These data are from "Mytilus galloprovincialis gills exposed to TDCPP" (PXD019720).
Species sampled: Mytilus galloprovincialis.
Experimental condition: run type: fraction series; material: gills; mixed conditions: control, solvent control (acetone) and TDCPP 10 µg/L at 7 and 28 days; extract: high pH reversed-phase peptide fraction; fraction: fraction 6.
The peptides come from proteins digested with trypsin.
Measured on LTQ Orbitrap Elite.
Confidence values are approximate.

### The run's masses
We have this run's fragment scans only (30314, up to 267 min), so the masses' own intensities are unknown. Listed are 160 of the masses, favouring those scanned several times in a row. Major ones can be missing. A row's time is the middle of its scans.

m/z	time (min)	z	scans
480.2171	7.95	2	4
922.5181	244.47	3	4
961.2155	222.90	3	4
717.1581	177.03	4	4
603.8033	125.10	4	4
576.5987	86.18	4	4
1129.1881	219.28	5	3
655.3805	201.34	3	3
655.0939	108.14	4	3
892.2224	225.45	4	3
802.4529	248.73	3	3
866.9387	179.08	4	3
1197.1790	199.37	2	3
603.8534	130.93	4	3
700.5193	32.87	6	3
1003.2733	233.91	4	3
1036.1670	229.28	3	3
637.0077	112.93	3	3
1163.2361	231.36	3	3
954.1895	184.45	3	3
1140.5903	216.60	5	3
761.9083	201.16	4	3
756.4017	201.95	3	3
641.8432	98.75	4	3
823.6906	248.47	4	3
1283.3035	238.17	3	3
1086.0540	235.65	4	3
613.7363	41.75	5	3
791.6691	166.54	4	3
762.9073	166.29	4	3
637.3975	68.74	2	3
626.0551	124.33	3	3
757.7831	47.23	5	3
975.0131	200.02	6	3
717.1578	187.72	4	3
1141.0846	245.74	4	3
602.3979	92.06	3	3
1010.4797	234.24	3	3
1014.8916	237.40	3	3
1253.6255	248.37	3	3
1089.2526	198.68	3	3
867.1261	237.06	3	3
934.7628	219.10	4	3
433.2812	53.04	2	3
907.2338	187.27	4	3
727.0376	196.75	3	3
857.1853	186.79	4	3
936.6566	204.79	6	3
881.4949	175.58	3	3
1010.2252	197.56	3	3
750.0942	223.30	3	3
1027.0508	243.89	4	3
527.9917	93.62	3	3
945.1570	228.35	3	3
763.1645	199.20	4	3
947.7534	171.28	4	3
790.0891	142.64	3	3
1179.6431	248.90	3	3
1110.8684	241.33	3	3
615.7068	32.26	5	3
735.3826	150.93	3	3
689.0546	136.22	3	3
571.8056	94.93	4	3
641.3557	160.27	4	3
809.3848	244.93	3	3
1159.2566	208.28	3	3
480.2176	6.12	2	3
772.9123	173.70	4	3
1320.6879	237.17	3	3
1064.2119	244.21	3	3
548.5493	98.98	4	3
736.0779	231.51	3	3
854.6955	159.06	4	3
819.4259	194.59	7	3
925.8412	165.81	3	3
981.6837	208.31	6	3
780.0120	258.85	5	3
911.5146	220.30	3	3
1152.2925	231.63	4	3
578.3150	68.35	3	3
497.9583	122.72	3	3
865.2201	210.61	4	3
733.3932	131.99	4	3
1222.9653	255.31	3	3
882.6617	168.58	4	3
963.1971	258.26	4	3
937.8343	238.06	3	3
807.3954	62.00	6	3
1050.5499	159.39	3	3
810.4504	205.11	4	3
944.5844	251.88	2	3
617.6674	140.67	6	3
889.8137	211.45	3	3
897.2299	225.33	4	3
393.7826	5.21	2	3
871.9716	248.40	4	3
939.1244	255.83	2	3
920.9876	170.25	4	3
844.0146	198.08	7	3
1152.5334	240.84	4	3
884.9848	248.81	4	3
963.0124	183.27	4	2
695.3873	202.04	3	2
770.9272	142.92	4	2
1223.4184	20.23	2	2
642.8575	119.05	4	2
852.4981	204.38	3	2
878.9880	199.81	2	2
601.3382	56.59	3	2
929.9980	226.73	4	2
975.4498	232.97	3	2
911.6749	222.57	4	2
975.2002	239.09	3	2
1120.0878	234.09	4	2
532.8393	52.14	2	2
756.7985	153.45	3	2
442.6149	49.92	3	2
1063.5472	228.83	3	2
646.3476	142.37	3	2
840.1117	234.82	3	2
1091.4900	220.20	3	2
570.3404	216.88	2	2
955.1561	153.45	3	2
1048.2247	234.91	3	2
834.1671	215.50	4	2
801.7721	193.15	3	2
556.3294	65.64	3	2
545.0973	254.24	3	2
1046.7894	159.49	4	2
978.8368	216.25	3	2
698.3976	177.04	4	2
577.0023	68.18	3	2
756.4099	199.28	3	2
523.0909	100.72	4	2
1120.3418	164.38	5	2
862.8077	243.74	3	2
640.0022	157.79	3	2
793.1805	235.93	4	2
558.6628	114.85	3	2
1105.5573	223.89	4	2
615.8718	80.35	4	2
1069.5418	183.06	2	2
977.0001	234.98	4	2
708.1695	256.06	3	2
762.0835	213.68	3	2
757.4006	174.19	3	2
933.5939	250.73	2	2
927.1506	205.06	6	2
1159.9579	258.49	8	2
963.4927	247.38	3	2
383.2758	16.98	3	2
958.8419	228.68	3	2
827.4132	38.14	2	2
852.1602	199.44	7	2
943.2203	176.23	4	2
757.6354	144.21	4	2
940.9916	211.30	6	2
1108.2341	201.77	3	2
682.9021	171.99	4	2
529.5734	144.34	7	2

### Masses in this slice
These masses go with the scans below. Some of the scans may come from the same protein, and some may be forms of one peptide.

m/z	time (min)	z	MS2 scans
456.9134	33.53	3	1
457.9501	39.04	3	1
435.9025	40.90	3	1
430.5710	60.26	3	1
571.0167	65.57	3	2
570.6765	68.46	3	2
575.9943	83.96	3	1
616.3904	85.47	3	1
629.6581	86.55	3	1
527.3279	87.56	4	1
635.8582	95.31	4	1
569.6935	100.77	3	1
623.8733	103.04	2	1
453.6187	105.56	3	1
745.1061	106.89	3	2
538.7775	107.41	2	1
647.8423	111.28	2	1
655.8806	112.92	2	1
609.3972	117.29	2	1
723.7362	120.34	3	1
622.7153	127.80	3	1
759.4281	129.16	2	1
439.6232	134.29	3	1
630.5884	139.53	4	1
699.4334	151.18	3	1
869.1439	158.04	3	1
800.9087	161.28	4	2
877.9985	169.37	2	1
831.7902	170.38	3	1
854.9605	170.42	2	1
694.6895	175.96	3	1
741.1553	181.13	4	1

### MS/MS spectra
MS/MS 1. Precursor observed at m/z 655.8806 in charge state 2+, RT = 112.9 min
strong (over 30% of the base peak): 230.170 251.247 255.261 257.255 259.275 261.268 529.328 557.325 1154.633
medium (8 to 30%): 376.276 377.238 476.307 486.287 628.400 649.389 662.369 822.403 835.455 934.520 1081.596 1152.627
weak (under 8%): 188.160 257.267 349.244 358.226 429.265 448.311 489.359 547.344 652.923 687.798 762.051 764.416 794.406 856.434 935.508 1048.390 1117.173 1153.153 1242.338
Ions assigned: 376.276 is y1; 489.359 is y2; 649.389 is y3; 764.416 is y4; 835.455 is y5; 934.520 is y6; 377.238 is b1; 476.307 is b2; 547.344 is b3; 662.369 is b4; 822.403 is b5; 529.328 is b3-H2O; 349.244 is a1; 448.311 is a2; 794.406 is a5; 230.170 is intact tag
Peptide candidates: {"[TMT6plex]-FVADC[Carbamidomethyl]IK[TMT6plex]": "99%"}
Source protein: Mitochondria-eating protein (MGAL_10B062570, A0A8B6BF25)

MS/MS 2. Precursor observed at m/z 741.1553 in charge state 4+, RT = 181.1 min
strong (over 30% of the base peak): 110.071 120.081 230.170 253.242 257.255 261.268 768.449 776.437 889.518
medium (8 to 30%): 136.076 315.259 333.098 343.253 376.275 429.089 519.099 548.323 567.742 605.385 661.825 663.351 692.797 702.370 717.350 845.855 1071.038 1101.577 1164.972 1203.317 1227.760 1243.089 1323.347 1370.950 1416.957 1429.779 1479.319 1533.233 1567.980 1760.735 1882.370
Ions assigned: 376.275 is y1; 548.323 is y3; 663.351 is y4; 776.437 is y5; 889.518 is y6; 343.253 is b1; 605.385 is b3; 768.449 is b4; 1101.577 is b7; 315.259 is a1; 110.071 is imm. H; 120.081 is imm. F; 136.076 is imm. Y; 230.170 is intact tag
Peptide candidates: {"[TMT6plex]-IVYYFADK[TMT6plex]DNTFHLLDGDK[TMT6plex]": "99%"}
Source protein: Phosphoacetylglucosamine mutase (MGAL_10B002635, A0A8B6DE11)

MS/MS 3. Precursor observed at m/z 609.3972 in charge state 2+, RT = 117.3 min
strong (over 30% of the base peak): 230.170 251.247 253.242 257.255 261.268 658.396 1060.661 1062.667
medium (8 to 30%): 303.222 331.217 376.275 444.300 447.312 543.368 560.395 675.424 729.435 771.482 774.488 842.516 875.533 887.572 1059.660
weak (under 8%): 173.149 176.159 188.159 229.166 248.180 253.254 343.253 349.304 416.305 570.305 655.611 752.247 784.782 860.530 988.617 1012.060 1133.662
Ions assigned: 376.275 is y1; 447.312 is y2; 560.395 is y3; 675.424 is y4; 774.488 is y5; 887.572 is y6; 331.217 is b1; 444.300 is b2; 543.368 is b3; 658.396 is b4; 771.482 is b5; 842.516 is b6; 303.222 is a1; 416.305 is a2; 230.170 is intact tag
Peptide candidates: {"[TMT6plex]-TLVDIAK[TMT6plex]": "98%"}
Source protein: T-complex protein 1 subunit eta (MGAL_10B032682, A0A8B6BDM5)

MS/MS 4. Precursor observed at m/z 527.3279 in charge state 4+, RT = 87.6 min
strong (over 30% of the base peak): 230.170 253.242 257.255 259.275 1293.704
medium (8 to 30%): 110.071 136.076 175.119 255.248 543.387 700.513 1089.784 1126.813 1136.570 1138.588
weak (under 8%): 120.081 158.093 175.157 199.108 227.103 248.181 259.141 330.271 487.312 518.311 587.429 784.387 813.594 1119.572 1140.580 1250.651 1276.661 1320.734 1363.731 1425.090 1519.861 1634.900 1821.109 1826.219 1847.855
Ions assigned: 175.119 is y1; 1293.704 is y9; 1519.861 is y11; 587.429 is b1; 700.513 is b2; 813.594 is b3; 158.093 is y1-NH3; 259.141 is y2-NH3; 136.076 is imm. Y; 230.170 is intact tag
Peptide candidates: {"[TMT6plex]-K[TMT6plex]LIPEYEK[TMT6plex]AATR": "90%"}
Source protein: Protein disulfide-isomerase (MGAL_10B041861, A0A8B6G1S8)

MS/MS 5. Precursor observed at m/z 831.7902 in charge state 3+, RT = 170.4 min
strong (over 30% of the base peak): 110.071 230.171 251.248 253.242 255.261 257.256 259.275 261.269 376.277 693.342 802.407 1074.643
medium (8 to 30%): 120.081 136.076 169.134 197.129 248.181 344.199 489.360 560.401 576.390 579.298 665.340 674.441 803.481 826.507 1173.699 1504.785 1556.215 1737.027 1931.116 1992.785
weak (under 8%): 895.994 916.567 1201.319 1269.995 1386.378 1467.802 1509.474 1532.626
Ions assigned: 376.277 is y1; 489.360 is y2; 560.401 is y3; 674.441 is y4; 803.481 is y5; 916.567 is y6; 1074.643 is y8; 1173.699 is y9; 579.298 is b3; 693.342 is b4; 344.199 is int. PVF; 110.071 is imm. H; 120.081 is imm. F; 136.076 is imm. Y; 230.171 is intact tag
Peptide candidates: {"[TMT6plex]-YGENHPVFFVGTLENALK[TMT6plex]": "99%"}
Source protein: FAS-associated factor 1 (MGAL_10B002512, A0A8B6BIP5)

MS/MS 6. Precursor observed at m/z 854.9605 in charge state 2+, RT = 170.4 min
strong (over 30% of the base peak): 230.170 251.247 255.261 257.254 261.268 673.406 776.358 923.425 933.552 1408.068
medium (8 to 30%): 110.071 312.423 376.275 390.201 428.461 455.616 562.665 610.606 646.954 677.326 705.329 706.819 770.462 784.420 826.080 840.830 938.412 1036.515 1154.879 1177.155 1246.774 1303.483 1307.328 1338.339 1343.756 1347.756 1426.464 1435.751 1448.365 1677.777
Ions assigned: 376.275 is y1; 673.406 is y4; 933.552 is y6; 390.201 is b1; 705.329 is b3; 776.358 is b4; 923.425 is b5; 1036.515 is b6; 677.326 is a3; 230.170 is intact tag
Peptide candidates: {"[TMT6plex]-C[Carbamidomethyl]WEAFLPEAK[TMT6plex]": "99%"}
Source protein: Sorting nexin-2 (MGAL_10B019760, A0A8B6DEG7)

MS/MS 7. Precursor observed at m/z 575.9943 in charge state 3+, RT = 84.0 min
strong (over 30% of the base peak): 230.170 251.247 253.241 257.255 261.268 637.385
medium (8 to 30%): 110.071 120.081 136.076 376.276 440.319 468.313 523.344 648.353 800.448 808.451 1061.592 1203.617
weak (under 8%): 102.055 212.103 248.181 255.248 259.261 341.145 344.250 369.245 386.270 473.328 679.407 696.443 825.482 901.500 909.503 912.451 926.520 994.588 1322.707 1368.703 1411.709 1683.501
Ions assigned: 376.276 is y1; 523.344 is y2; 637.385 is y3; 800.448 is y4; 901.500 is y5; 386.270 is b1; 696.443 is b4; 825.482 is b5; 926.520 is b6; 1203.617 is b8; 1322.707 is y9-H2O; 468.313 is b2-NH3; 679.407 is b4-NH3; 808.451 is b5-NH3; 909.503 is b6-NH3; 341.145 is int. PNE; 102.055 is imm. E; 120.081 is imm. F; 136.076 is imm. Y; 230.170 is intact tag
Peptide candidates: {"[TMT6plex]-RVPNETYNFK[TMT6plex]": "99%"}
Source protein: Domain of unknown function with conserved HDNR motif domain-containing protein (MGAL_10B056787, A0A8B6DWI9)

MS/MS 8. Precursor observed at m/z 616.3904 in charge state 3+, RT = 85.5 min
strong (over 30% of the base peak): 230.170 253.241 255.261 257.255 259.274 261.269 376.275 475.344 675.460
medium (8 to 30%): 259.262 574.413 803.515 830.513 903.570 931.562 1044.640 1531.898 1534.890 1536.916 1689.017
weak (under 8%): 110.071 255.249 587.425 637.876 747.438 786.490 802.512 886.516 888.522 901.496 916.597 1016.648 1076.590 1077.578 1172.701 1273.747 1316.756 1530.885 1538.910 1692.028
Ions assigned: 376.275 is y1; 475.344 is y2; 574.413 is y3; 675.460 is y4; 803.515 is y5; 916.597 is y6; 587.425 is b1; 830.513 is b3; 931.562 is b4; 1044.640 is b5; 1172.701 is b6; 1273.747 is b7; 786.490 is y5-NH3; 802.512 is a3; 903.570 is a4; 1016.648 is a5; 230.170 is intact tag
Peptide candidates: {"[TMT6plex]-K[TMT6plex]ENTLQTVVK[TMT6plex]": "99%"}
Source protein: Mitochondria-eating protein (MGAL_10B062570, A0A8B6BF25)

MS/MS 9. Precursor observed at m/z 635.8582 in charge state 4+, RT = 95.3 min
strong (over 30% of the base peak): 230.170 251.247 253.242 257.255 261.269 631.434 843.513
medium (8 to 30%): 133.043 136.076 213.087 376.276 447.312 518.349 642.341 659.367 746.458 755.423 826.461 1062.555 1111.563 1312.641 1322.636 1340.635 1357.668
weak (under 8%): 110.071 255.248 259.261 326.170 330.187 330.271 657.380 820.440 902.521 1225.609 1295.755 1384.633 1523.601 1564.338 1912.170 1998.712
Ions assigned: 376.276 is y1; 447.312 is y2; 518.349 is y3; 631.434 is y4; 746.458 is y5; 843.513 is y6; 659.367 is b4; 330.187 is b4^2; 1340.635 is b10; 642.341 is b4-NH3; 755.423 is b5-NH3; 826.461 is b6-NH3; 1322.636 is b10-H2O; 326.170 is int. PDL; 657.380 is int. SK[TMT6plex]PD; 133.043 is imm. C(cam); 136.076 is imm. Y; 230.170 is intact tag
Peptide candidates: {"[TMT6plex]-RTGDIASC[Carbamidomethyl]YSK[TMT6plex]PDLAAK[TMT6plex]": "99%"}
Source protein: UDP-glucose 4-epimerase (MGAL_10B002216, A0A8B6EYS4)

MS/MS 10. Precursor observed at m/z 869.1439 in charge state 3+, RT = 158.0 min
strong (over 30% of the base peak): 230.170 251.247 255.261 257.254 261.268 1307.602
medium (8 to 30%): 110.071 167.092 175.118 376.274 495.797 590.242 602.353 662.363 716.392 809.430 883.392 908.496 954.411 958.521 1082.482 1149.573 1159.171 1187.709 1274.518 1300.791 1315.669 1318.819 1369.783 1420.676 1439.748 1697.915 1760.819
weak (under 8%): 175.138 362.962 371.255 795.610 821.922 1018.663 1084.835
Ions assigned: 376.274 is y1; 662.363 is y4; 809.430 is y5; 908.496 is y6; 602.353 is b4; 716.392 is b5; 958.521 is b7; 1697.915 is b14; 230.170 is intact tag
Peptide candidates: {"[TMT6plex]-GMALNLERDNVGVVVFGNDK[TMT6plex]": "90%"}
Source protein: ATP synthase subunit alpha (MGAL_10B056553, A0A8B6CRC1)
Probably co-isolated: [TMT6plex]-FK[TMT6plex]LPENLPQAQYEGMLDR, 3+, precursor 869.81. Ions: 175.118 is y1; 883.392 is y7; 1082.482 is y9; 1187.709 is b6; 1300.791 is b7; 1307.602 is y11; 1420.676 is y12; 1760.819 is y15

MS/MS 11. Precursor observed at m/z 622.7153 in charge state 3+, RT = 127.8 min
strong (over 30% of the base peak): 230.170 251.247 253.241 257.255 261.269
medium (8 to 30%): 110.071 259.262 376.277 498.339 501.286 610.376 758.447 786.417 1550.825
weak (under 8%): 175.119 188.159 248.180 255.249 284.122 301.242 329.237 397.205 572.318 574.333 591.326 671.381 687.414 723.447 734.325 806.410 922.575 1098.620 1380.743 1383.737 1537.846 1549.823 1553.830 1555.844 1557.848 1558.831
Ions assigned: 376.277 is y1; 610.376 is y3; 723.447 is y4; 329.237 is b1; 501.286 is b3; 572.318 is b4; 671.381 is b5; 786.417 is b6; 301.242 is a1; 230.170 is intact tag
Peptide candidates: {"[TMT6plex]-VGDAVDK[TMT6plex]ISFK[TMT6plex]": "90%"}
Source protein: Sorting nexin-2 (MGAL_10B019760, A0A8B6DEG7)

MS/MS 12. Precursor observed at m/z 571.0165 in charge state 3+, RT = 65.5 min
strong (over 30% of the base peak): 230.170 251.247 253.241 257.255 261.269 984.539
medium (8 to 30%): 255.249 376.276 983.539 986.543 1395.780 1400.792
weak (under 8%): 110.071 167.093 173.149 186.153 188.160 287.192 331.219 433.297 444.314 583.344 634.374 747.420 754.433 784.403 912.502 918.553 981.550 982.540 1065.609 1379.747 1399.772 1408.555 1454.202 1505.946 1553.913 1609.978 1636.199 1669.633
Ions assigned: 376.276 is y1; 747.420 is y4; 634.374 is y6^2; 331.219 is b1; 230.170 is intact tag
Peptide candidates: {"[TMT6plex]-TLYK[TMT6plex]QENK[TMT6plex]": "70%"}
Source protein: Phosphoacetylglucosamine mutase (MGAL_10B002635, A0A8B6DE11), if the peptide is right

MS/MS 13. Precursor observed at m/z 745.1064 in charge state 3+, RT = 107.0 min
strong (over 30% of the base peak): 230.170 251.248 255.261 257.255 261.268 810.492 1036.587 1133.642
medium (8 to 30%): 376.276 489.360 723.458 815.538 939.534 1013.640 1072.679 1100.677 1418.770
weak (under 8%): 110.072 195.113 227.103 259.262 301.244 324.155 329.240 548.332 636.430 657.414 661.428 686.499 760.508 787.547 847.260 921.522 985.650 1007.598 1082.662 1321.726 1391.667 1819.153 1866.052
Ions assigned: 376.276 is y1; 489.360 is y2; 636.430 is y3; 723.458 is y4; 810.492 is y5; 939.534 is y6; 1036.587 is y7; 1133.642 is y8; 1321.726 is y10; 1418.770 is y11; 329.240 is b1; 686.499 is b2; 815.538 is b3; 1013.640 is b5; 1100.677 is b6; 921.522 is y6-H2O; 1082.662 is b6-H2O; 301.244 is a1; 787.547 is a3; 985.650 is a5; 1072.679 is a6; 195.113 is int. PP; 227.103 is int. EP; 324.155 is int. PPE; 230.170 is intact tag
Peptide candidates: {"[TMT6plex]-VK[TMT6plex]EPTSPPESSFIK[TMT6plex]": "99%"}
Source protein: Endoplasmic reticulum resident protein 44 (MGAL_10B003642, A0A8B6H228)

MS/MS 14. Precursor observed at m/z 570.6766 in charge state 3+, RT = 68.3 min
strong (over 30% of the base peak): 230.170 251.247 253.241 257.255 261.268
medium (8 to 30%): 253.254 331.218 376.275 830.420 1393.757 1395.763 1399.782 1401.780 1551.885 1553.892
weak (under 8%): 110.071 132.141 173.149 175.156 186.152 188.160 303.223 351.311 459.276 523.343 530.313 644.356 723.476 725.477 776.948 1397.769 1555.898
Ions assigned: 376.275 is y1; 523.343 is y2; 331.218 is b1; 459.276 is b2; 530.313 is b3; 644.356 is b4; 830.420 is b6; 303.223 is a1; 230.170 is intact tag
Peptide candidates: {"[TMT6plex]-TQANADK[TMT6plex]FK[TMT6plex]": "90%"}
Source protein: Protein disulfide-isomerase (MGAL_10B041861, A0A8B6G1S8)

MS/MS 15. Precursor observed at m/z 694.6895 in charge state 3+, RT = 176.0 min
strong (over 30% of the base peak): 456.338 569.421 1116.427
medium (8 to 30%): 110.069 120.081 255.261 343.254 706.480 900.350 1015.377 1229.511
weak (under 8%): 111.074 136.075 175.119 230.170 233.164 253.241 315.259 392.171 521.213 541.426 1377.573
Ions assigned: 175.119 is y1; 392.171 is y3; 521.213 is y4; 900.350 is y7; 1015.377 is y8; 1116.427 is y9; 1229.511 is y10; 343.254 is b1; 456.338 is b2; 569.421 is b3; 706.480 is b4; 315.259 is a1; 541.426 is a3; 110.069 is imm. H; 120.081 is imm. F; 136.075 is imm. Y; 230.170 is intact tag
Peptide candidates: {"[TMT6plex]-ILLHFLTDSYEEC[Carbamidomethyl]GR": "99%"}
Source protein: Mitochondria-eating protein (MGAL_10B062570, A0A8B6BF25)

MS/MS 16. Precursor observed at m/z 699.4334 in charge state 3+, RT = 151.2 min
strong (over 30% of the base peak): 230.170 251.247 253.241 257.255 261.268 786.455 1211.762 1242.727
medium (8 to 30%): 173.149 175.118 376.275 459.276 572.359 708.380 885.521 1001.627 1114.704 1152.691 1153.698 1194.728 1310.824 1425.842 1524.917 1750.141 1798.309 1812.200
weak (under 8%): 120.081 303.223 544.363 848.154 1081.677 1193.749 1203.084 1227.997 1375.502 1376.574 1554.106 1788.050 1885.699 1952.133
Ions assigned: 175.118 is y1; 1001.627 is y7; 1114.704 is y8; 1211.762 is y9; 1310.824 is y10; 1425.842 is y11; 1524.917 is y12; 459.276 is b3; 572.359 is b4; 786.455 is b6; 885.521 is b7; 1152.691 is b10; 1193.749 is y9-H2O; 1194.728 is y9-NH3; 303.223 is a1; 544.363 is a4; 230.170 is intact tag; 1153.698 is b10+i
Peptide candidates: {"[TMT6plex]-TGAIVDVPIGK[TMT6plex]EILGR": "99%"}
Source protein: ATP synthase subunit alpha (MGAL_10B056553, A0A8B6CRC1)

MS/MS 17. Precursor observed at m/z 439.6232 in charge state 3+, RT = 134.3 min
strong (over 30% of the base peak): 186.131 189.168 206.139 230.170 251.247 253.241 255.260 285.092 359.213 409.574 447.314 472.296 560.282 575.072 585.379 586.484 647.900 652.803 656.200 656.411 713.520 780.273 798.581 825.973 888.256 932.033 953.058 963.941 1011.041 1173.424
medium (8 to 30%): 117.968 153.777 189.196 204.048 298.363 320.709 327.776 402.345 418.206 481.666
Ions assigned: 447.314 is y2; 359.213 is b1; 472.296 is b2; 585.379 is b3; 656.411 is b4; 230.170 is intact tag
Peptide candidates: {"[TMT6plex]-ELLATIAK[TMT6plex]": "98%"}
Source protein: ATP synthase subunit alpha (MGAL_10B056553, A0A8B6CRC1)

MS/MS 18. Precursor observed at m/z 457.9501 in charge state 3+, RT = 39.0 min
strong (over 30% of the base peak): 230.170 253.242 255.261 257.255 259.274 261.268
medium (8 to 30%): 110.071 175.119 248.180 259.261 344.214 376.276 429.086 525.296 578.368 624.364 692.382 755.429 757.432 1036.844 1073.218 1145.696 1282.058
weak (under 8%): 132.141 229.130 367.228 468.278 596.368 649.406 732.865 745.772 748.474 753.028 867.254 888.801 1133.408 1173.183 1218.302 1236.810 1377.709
Ions assigned: 376.276 is y1; 578.368 is y3; 649.406 is y4; 748.474 is y5; 367.228 is b1; 468.278 is b2; 525.296 is b3; 624.364 is b4; 596.368 is a4; 110.071 is imm. H; 230.170 is intact tag
Peptide candidates: {"[TMT6plex]-HTGVVATTK[TMT6plex]": "90%"}
Source protein: Uncharacterized protein (MGAL_10B011096, A0A8B6EE42)

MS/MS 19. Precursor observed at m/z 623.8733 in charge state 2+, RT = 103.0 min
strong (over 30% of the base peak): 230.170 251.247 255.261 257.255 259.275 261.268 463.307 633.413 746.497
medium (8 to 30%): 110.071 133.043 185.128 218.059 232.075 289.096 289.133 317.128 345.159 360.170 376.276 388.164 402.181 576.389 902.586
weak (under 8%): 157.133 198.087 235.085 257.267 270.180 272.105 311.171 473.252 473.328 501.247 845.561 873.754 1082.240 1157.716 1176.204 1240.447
Ions assigned: 376.276 is y1; 463.307 is y2; 576.389 is y3; 633.413 is y4; 746.497 is y5; 845.561 is y6; 902.586 is y7; 185.128 is b2; 345.159 is b3; 402.181 is b4; 501.247 is b5; 157.133 is a2; 473.252 is a5; 270.180 is int. GVI; 289.096 is int. AC[Carbamidomethyl]G; 317.128 is int. C[Carbamidomethyl]GV; 388.164 is int. AC[Carbamidomethyl]GV; 133.043 is imm. C(cam); 230.170 is intact tag
Peptide candidates: {"LAC[Carbamidomethyl]GVIGISK[TMT6plex]": "99%"}
Source protein: superoxide dismutase (MGAL_10B067307, A0A8B6HN15)

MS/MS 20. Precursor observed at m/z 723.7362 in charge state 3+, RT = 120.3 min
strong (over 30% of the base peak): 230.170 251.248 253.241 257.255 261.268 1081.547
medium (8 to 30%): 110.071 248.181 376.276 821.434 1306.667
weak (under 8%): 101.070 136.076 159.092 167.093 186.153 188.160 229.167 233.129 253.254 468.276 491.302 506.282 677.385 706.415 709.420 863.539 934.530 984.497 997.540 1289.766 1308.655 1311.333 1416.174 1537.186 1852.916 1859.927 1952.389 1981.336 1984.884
Ions assigned: 376.276 is y1; 491.302 is y2; 677.385 is y3; 821.434 is y5; 984.497 is y6; 1081.547 is y7; 1306.667 is y9; 506.282 is b2; 863.539 is b3; 101.070 is imm. Q; 136.076 is imm. Y; 159.092 is imm. W; 230.170 is intact tag
Peptide candidates: {"[TMT6plex]-FEK[TMT6plex]PQPYGSWDK[TMT6plex]": "99%"}
Source protein: Carboxylesterase type B domain-containing protein (MGAL_10B044172, A0A8B6DLY9)

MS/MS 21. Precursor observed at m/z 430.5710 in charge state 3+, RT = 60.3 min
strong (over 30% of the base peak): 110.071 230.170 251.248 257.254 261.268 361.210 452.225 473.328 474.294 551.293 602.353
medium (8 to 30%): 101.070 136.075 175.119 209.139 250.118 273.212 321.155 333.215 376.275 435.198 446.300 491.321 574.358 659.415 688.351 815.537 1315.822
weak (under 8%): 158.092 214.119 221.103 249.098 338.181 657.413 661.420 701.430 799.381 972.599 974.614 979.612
Ions assigned: 175.119 is y1; 338.181 is y2; 452.225 is y3; 551.293 is y4; 688.351 is y5; 361.210 is b1; 474.294 is b2; 602.353 is b3; 158.092 is y1-NH3; 321.155 is y2-NH3; 435.198 is y3-NH3; 799.381 is y6-NH3; 333.215 is a1; 446.300 is a2; 574.358 is a3; 214.119 is int. VN; 101.070 is imm. Q; 110.071 is imm. H; 136.075 is imm. Y; 230.170 is intact tag
Peptide candidates: {"[TMT6plex]-MLQHVNYR": "99%"}
Source protein: Sm protein B (MGAL_10B064385, A0A8B6BQ12)

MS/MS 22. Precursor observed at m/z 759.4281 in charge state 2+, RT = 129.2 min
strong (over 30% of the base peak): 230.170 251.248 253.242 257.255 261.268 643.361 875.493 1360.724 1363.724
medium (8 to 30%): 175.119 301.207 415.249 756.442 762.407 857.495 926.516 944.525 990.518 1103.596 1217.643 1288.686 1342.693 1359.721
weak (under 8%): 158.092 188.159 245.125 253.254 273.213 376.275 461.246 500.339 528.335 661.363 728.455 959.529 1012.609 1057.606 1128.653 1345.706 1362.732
Ions assigned: 175.119 is y1; 461.246 is y4; 661.363 is y6; 762.407 is y7; 875.493 is y8; 990.518 is y9; 1103.596 is y10; 1217.643 is y11; 301.207 is b1; 415.249 is b2; 528.335 is b3; 643.361 is b4; 756.442 is b5; 857.495 is b6; 944.525 is b7; 1057.606 is b8; 1128.653 is b9; 158.092 is y1-NH3; 245.125 is y2-NH3; 926.516 is b7-H2O; 273.213 is a1; 500.339 is a3; 230.170 is intact tag
Peptide candidates: {"[TMT6plex]-ANIDLTSLAQSR": "99%"}
Source protein: Uncharacterized protein (MGAL_10B006584, A0A8B6BZ76)

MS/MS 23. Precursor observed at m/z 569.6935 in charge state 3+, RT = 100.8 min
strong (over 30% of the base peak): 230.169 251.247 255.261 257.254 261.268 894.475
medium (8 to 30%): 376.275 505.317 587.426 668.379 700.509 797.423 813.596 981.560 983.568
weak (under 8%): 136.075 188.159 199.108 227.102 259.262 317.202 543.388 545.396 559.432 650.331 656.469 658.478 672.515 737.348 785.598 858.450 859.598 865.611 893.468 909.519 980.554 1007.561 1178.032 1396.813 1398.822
Relative to scan 4, the neutral mass is about 399.22 Da lighter. The peaks in common include that scan's b1, b2 and b3. Shifted by that mass: scan 4's y9 to 894.475 (y5 here).
Ions assigned: 376.275 is y1; 505.317 is y2; 668.379 is y3; 797.423 is y4; 894.475 is y5; 1007.561 is y6; 587.426 is b1; 700.509 is b2; 813.596 is b3; 559.432 is a1; 672.515 is a2; 785.598 is a3; 136.075 is imm. Y; 230.169 is intact tag
Peptide candidates: {"[TMT6plex]-K[TMT6plex]LIPEYEK[TMT6plex]": "99%"}
Source protein: Protein disulfide-isomerase (MGAL_10B041861, A0A8B6G1S8)

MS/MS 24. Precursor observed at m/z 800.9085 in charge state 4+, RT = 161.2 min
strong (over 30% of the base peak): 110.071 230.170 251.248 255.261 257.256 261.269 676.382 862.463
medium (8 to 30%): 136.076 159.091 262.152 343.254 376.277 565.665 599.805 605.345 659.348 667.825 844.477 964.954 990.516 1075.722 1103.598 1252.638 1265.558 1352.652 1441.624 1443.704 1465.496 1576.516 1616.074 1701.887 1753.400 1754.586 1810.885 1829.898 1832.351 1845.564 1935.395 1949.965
Ions assigned: 376.277 is y1; 605.345 is y3; 676.382 is y4; 862.463 is y5; 990.516 is y6; 1103.598 is y7; 844.477 is b5; 1252.638 is b9; 1829.898 is b14; 659.348 is y4-NH3; 1949.965 is b15-NH3; 110.071 is imm. H; 136.076 is imm. Y; 159.091 is imm. W; 230.170 is intact tag
Peptide candidates: {"[TMT6plex]-REDLTYTGSLVSYDHMIQWANDK[TMT6plex]": "90%"}
Source protein: Endoplasmic reticulum resident protein 44 (MGAL_10B003642, A0A8B6H228)

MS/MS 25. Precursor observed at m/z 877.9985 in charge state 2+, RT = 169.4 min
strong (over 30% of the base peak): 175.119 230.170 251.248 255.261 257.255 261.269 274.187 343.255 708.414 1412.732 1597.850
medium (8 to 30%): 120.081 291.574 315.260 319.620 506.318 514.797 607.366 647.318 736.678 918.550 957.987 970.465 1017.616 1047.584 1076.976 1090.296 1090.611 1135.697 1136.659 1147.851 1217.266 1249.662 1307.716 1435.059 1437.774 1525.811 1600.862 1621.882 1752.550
Ions assigned: 175.119 is y1; 274.187 is y2; 1047.584 is y9; 1412.732 is y12; 343.255 is b1; 506.318 is b2; 607.366 is b3; 708.414 is b4; 918.550 is b6; 1017.616 is b7; 315.260 is a1; 230.170 is intact tag
Peptide candidates: {"[TMT6plex]-LYTTPLVYVSDVR": "99%"}
Source protein: Glycosyl hydrolases family 2 sugar binding domain-containing protein (MGAL_10B015148, A0A8B6CR21)

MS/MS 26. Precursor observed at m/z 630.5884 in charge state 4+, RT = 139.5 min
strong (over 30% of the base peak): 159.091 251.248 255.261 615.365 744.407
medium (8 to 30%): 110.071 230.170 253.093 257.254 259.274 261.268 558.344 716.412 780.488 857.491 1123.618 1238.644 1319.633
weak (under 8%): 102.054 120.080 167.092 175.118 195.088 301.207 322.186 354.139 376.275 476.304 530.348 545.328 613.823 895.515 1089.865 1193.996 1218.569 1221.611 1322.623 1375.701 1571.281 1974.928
Ions assigned: 175.118 is y1; 322.186 is y2; 780.488 is y4; 895.515 is y5; 1123.618 is y7; 1238.644 is y8; 1375.701 is y9; 301.207 is b1; 558.344 is b4; 615.365 is b5; 744.407 is b6; 857.491 is b7; 530.348 is a4; 716.412 is a6; 253.093 is int. HD; 354.139 is int. THD; 102.054 is imm. E; 110.071 is imm. H; 120.080 is imm. F; 159.091 is imm. W; 230.170 is intact tag
Peptide candidates: {"[TMT6plex]-ASGLGEIWTHDVEDTK[TMT6plex]FR": "99%"}
Source protein: Uncharacterized protein (MGAL_10B030467, A0A8B6CKW7)

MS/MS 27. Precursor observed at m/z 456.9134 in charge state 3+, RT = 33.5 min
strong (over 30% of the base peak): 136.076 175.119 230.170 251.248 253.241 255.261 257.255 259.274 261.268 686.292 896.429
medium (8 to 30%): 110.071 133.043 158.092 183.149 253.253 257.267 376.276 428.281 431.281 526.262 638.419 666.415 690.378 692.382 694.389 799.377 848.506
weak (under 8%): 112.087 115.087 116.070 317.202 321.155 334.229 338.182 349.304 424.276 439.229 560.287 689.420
Ions assigned: 175.119 is y1; 338.182 is y2; 439.229 is y3; 526.262 is y4; 686.292 is y5; 799.377 is y6; 896.429 is y7; 317.202 is b1; 158.092 is y1-NH3; 321.155 is y2-NH3; 666.415 is b4-NH3; 112.087 is imm. R-NH3; 133.043 is imm. C(cam); 136.076 is imm. Y; 230.170 is intact tag
Peptide candidates: {"[TMT6plex]-SRPLC[Carbamidomethyl]STYR": "99%"}
Source protein: Domain of unknown function with conserved HDNR motif domain-containing protein (MGAL_10B056787, A0A8B6DWI9)

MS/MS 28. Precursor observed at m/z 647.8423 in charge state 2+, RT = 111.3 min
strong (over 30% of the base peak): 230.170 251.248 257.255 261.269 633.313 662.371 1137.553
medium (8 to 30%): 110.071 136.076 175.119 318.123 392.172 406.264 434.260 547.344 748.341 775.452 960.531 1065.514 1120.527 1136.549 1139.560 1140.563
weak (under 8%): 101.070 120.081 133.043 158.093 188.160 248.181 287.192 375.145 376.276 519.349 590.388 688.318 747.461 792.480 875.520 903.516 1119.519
Ions assigned: 175.119 is y1; 392.172 is y3; 633.313 is y5; 748.341 is y6; 287.192 is b1; 434.260 is b2; 547.344 is b3; 662.371 is b4; 775.452 is b5; 903.516 is b6; 960.531 is b7; 158.093 is y1-NH3; 318.123 is y2-NH3; 375.145 is y3-NH3; 406.264 is a2; 519.349 is a3; 747.461 is a5; 875.520 is a6; 101.070 is imm. Q; 120.081 is imm. F; 133.043 is imm. C(cam); 230.170 is intact tag
Peptide candidates: {"[TMT6plex]-GFIDIQGC[Carbamidomethyl]R": "99%"}
Source protein: Phosphoinositide phospholipase C (MGAL_10B076916, A0A8B6EKP0)

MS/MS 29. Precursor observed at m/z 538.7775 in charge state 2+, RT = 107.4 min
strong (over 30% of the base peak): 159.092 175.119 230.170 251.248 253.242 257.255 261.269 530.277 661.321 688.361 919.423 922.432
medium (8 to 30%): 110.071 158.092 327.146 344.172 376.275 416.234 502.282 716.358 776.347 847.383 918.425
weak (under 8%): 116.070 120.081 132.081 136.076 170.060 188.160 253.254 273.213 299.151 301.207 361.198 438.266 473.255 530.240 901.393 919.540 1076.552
Ions assigned: 175.119 is y1; 361.198 is y2; 661.321 is y5; 776.347 is y6; 301.207 is b1; 416.234 is b2; 473.255 is b3; 530.277 is b4; 716.358 is b5; 158.092 is y1-NH3; 344.172 is y2-NH3; 273.213 is a1; 502.282 is a4; 688.361 is a5; 1076.552 is precursor; 159.092 is imm. W; 230.170 is intact tag
Peptide candidates: {"[TMT6plex]-ADGGWWR": "99%"}
Source protein: Phosphoinositide phospholipase C (MGAL_10B076916, A0A8B6EKP0)

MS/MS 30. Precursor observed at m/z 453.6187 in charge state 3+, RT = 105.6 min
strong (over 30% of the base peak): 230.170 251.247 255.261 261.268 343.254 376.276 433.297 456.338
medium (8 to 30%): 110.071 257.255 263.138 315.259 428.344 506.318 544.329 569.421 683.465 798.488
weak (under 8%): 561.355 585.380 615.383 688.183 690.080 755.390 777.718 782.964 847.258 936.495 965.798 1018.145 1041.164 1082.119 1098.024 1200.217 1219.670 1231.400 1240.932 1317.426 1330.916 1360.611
Ions assigned: 376.276 is y1; 433.297 is y2; 561.355 is y3; 343.254 is b1; 456.338 is b2; 569.421 is b3; 683.465 is b4; 798.488 is b5; 544.329 is y3-NH3; 315.259 is a1; 428.344 is a2; 230.170 is intact tag
Peptide candidates: {"[TMT6plex]-LIINDQGK[TMT6plex]": "99%"}
Source protein: T-complex protein 1 subunit eta (MGAL_10B032682, A0A8B6BDM5)

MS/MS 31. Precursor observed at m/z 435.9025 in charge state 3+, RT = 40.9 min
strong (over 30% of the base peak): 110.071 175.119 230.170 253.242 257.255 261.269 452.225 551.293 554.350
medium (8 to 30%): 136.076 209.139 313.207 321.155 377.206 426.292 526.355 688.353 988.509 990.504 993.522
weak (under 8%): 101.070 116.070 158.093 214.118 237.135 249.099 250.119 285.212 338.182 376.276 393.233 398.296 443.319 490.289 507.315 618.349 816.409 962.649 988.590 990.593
Relative to scan 21, this peptide measures about 15.99 Da heavier. Recurring here: scan 21's y1, y2, y3, y4 and y5. Moved by the same mass: scan 21's b1 to 377.206, b2 to 490.289, b3 to 618.349.
Ions assigned: 175.119 is y1; 338.182 is y2; 452.225 is y3; 551.293 is y4; 688.353 is y5; 816.409 is y6; 377.206 is b1; 490.289 is b2; 618.349 is b3; 158.093 is y1-NH3; 321.155 is y2-NH3; 426.292 is b2-CH4SO; 554.350 is b3-CH4SO; 101.070 is imm. Q; 110.071 is imm. H; 136.076 is imm. Y; 230.170 is intact tag
Peptide candidates: {"[TMT6plex]-M[Oxidation]LQHVNYR": "99%"}
Source protein: Sm protein B (MGAL_10B064385, A0A8B6BQ12)

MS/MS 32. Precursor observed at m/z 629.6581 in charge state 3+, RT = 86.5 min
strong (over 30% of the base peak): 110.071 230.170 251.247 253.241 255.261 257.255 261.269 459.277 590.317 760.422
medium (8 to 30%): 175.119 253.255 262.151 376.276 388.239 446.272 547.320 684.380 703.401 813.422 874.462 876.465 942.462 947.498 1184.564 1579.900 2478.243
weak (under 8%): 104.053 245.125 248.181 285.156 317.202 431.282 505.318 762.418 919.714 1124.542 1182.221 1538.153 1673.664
Ions assigned: 175.119 is y1; 262.151 is y2; 446.272 is y4; 547.320 is y5; 684.380 is y6; 813.422 is y7; 942.462 is y8; 1184.564 is y11; 317.202 is b1; 388.239 is b2; 459.277 is b3; 590.317 is b4; 703.401 is b5; 760.422 is b6; 874.462 is b7; 245.125 is y2-NH3; 431.282 is a3; 285.156 is int. LGN; 104.053 is imm. M; 110.071 is imm. H; 230.170 is intact tag
Peptide candidates: {"[TMT6plex]-SAAMLGNAEEHTALSR": "99%"}
Source protein: Sorting nexin-2 (MGAL_10B019760, A0A8B6DEG7)

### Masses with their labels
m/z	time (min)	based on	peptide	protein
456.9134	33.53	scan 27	[TMT6plex]-SRPLC[Carbamidomethyl]STYR	Domain of unknown function with conserved HDNR motif domain-containing protein (A0A8B6DWI9)
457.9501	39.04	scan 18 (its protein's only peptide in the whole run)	[TMT6plex]-HTGVVATTK[TMT6plex]	Uncharacterized protein (A0A8B6EE42) (rests on one peptide)
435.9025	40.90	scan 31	[TMT6plex]-M[Oxidation]LQHVNYR	Sm protein B (A0A8B6BQ12)
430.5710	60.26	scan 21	[TMT6plex]-MLQHVNYR	Sm protein B (A0A8B6BQ12)
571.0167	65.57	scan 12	[TMT6plex]-TLYK[TMT6plex]QENK[TMT6plex] (uncertain)	Phosphoacetylglucosamine mutase (A0A8B6DE11), if the peptide is right
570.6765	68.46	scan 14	[TMT6plex]-TQANADK[TMT6plex]FK[TMT6plex]	Protein disulfide-isomerase (A0A8B6G1S8)
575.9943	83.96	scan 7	[TMT6plex]-RVPNETYNFK[TMT6plex]	Domain of unknown function with conserved HDNR motif domain-containing protein (A0A8B6DWI9)
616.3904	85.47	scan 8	[TMT6plex]-K[TMT6plex]ENTLQTVVK[TMT6plex]	Mitochondria-eating protein (A0A8B6BF25)
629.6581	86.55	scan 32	[TMT6plex]-SAAMLGNAEEHTALSR	Sorting nexin-2 (A0A8B6DEG7)
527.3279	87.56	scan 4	[TMT6plex]-K[TMT6plex]LIPEYEK[TMT6plex]AATR	Protein disulfide-isomerase (A0A8B6G1S8)
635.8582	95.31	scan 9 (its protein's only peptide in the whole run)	[TMT6plex]-RTGDIASC[Carbamidomethyl]YSK[TMT6plex]PDLAAK[TMT6plex]	UDP-glucose 4-epimerase (A0A8B6EYS4) (rests on one peptide)
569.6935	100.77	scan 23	[TMT6plex]-K[TMT6plex]LIPEYEK[TMT6plex]	Protein disulfide-isomerase (A0A8B6G1S8)
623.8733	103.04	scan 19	LAC[Carbamidomethyl]GVIGISK[TMT6plex]	superoxide dismutase (A0A8B6HN15)
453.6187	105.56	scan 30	[TMT6plex]-LIINDQGK[TMT6plex]	T-complex protein 1 subunit eta (A0A8B6BDM5)
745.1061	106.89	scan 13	[TMT6plex]-VK[TMT6plex]EPTSPPESSFIK[TMT6plex]	Endoplasmic reticulum resident protein 44 (A0A8B6H228)
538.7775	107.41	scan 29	[TMT6plex]-ADGGWWR	Phosphoinositide phospholipase C (A0A8B6EKP0)
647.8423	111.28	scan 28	[TMT6plex]-GFIDIQGC[Carbamidomethyl]R	Phosphoinositide phospholipase C (A0A8B6EKP0)
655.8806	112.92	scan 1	[TMT6plex]-FVADC[Carbamidomethyl]IK[TMT6plex]	Mitochondria-eating protein (A0A8B6BF25)
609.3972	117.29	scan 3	[TMT6plex]-TLVDIAK[TMT6plex]	T-complex protein 1 subunit eta (A0A8B6BDM5)
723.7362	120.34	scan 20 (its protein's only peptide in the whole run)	[TMT6plex]-FEK[TMT6plex]PQPYGSWDK[TMT6plex]	Carboxylesterase type B domain-containing protein (A0A8B6DLY9) (rests on one peptide)
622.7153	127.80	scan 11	[TMT6plex]-VGDAVDK[TMT6plex]ISFK[TMT6plex]	Sorting nexin-2 (A0A8B6DEG7)
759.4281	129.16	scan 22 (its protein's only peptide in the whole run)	[TMT6plex]-ANIDLTSLAQSR	Uncharacterized protein (A0A8B6BZ76) (rests on one peptide)
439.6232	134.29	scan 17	[TMT6plex]-ELLATIAK[TMT6plex]	ATP synthase subunit alpha (A0A8B6CRC1)
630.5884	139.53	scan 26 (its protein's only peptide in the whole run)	[TMT6plex]-ASGLGEIWTHDVEDTK[TMT6plex]FR	Uncharacterized protein (A0A8B6CKW7) (rests on one peptide)
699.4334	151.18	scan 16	[TMT6plex]-TGAIVDVPIGK[TMT6plex]EILGR	ATP synthase subunit alpha (A0A8B6CRC1)
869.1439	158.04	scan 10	[TMT6plex]-GMALNLERDNVGVVVFGNDK[TMT6plex]	ATP synthase subunit alpha (A0A8B6CRC1)
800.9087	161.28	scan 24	[TMT6plex]-REDLTYTGSLVSYDHMIQWANDK[TMT6plex]	Endoplasmic reticulum resident protein 44 (A0A8B6H228)
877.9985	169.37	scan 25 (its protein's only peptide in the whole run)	[TMT6plex]-LYTTPLVYVSDVR	Glycosyl hydrolases family 2 sugar binding domain-containing protein (A0A8B6CR21) (rests on one peptide)
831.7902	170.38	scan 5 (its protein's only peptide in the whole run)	[TMT6plex]-YGENHPVFFVGTLENALK[TMT6plex]	FAS-associated factor 1 (A0A8B6BIP5) (rests on one peptide)
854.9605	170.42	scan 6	[TMT6plex]-C[Carbamidomethyl]WEAFLPEAK[TMT6plex]	Sorting nexin-2 (A0A8B6DEG7)
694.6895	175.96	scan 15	[TMT6plex]-ILLHFLTDSYEEC[Carbamidomethyl]GR	Mitochondria-eating protein (A0A8B6BF25)
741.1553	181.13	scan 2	[TMT6plex]-IVYYFADK[TMT6plex]DNTFHLLDGDK[TMT6plex]	Phosphoacetylglucosamine mutase (A0A8B6DE11)

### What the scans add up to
- Scans 1, 8 and 15: 3 peptides of Mitochondria-eating protein (MGAL_10B062570, A0A8B6BF25). These scans cover residues 309-318, 400-414 and 497-503 of its 571 residues.
- Scans 3 and 30: 2 peptides of T-complex protein 1 subunit eta (MGAL_10B032682, A0A8B6BDM5). These scans cover residues 47-54 and 77-83 of its 542 residues.
- Scans 4, 14 and 23: 3 peptides of Protein disulfide-isomerase (MGAL_10B041861, A0A8B6G1S8). These scans cover residues 51-62 and 238-246 of its 492 residues.
- Scans 6, 11 and 32: 3 peptides of Sorting nexin-2 (MGAL_10B019760, A0A8B6DEG7). These scans cover residues 295-305, 354-369 and 514-523 of its 526 residues.
- Scans 7 and 27: 2 peptides of Domain of unknown function with conserved HDNR motif domain-containing protein (MGAL_10B056787, A0A8B6DWI9). These scans cover residues 81-90 and 106-114 of its 277 residues.
- Scans 10, 16 and 17: 3 peptides of ATP synthase subunit alpha (MGAL_10B056553, A0A8B6CRC1). These scans cover residues 102-121, 132-147 and 519-526 of its 551 residues.
- Scans 13 and 24: 2 peptides of Endoplasmic reticulum resident protein 44 (MGAL_10B003642, A0A8B6H228). These scans cover residues 217-239 and 398-411 of its 426 residues.
- Scans 28 and 29: 2 peptides of Phosphoinositide phospholipase C (MGAL_10B076916, A0A8B6EKP0). These scans cover residues 745-751 and 788-796 of its 1321 residues.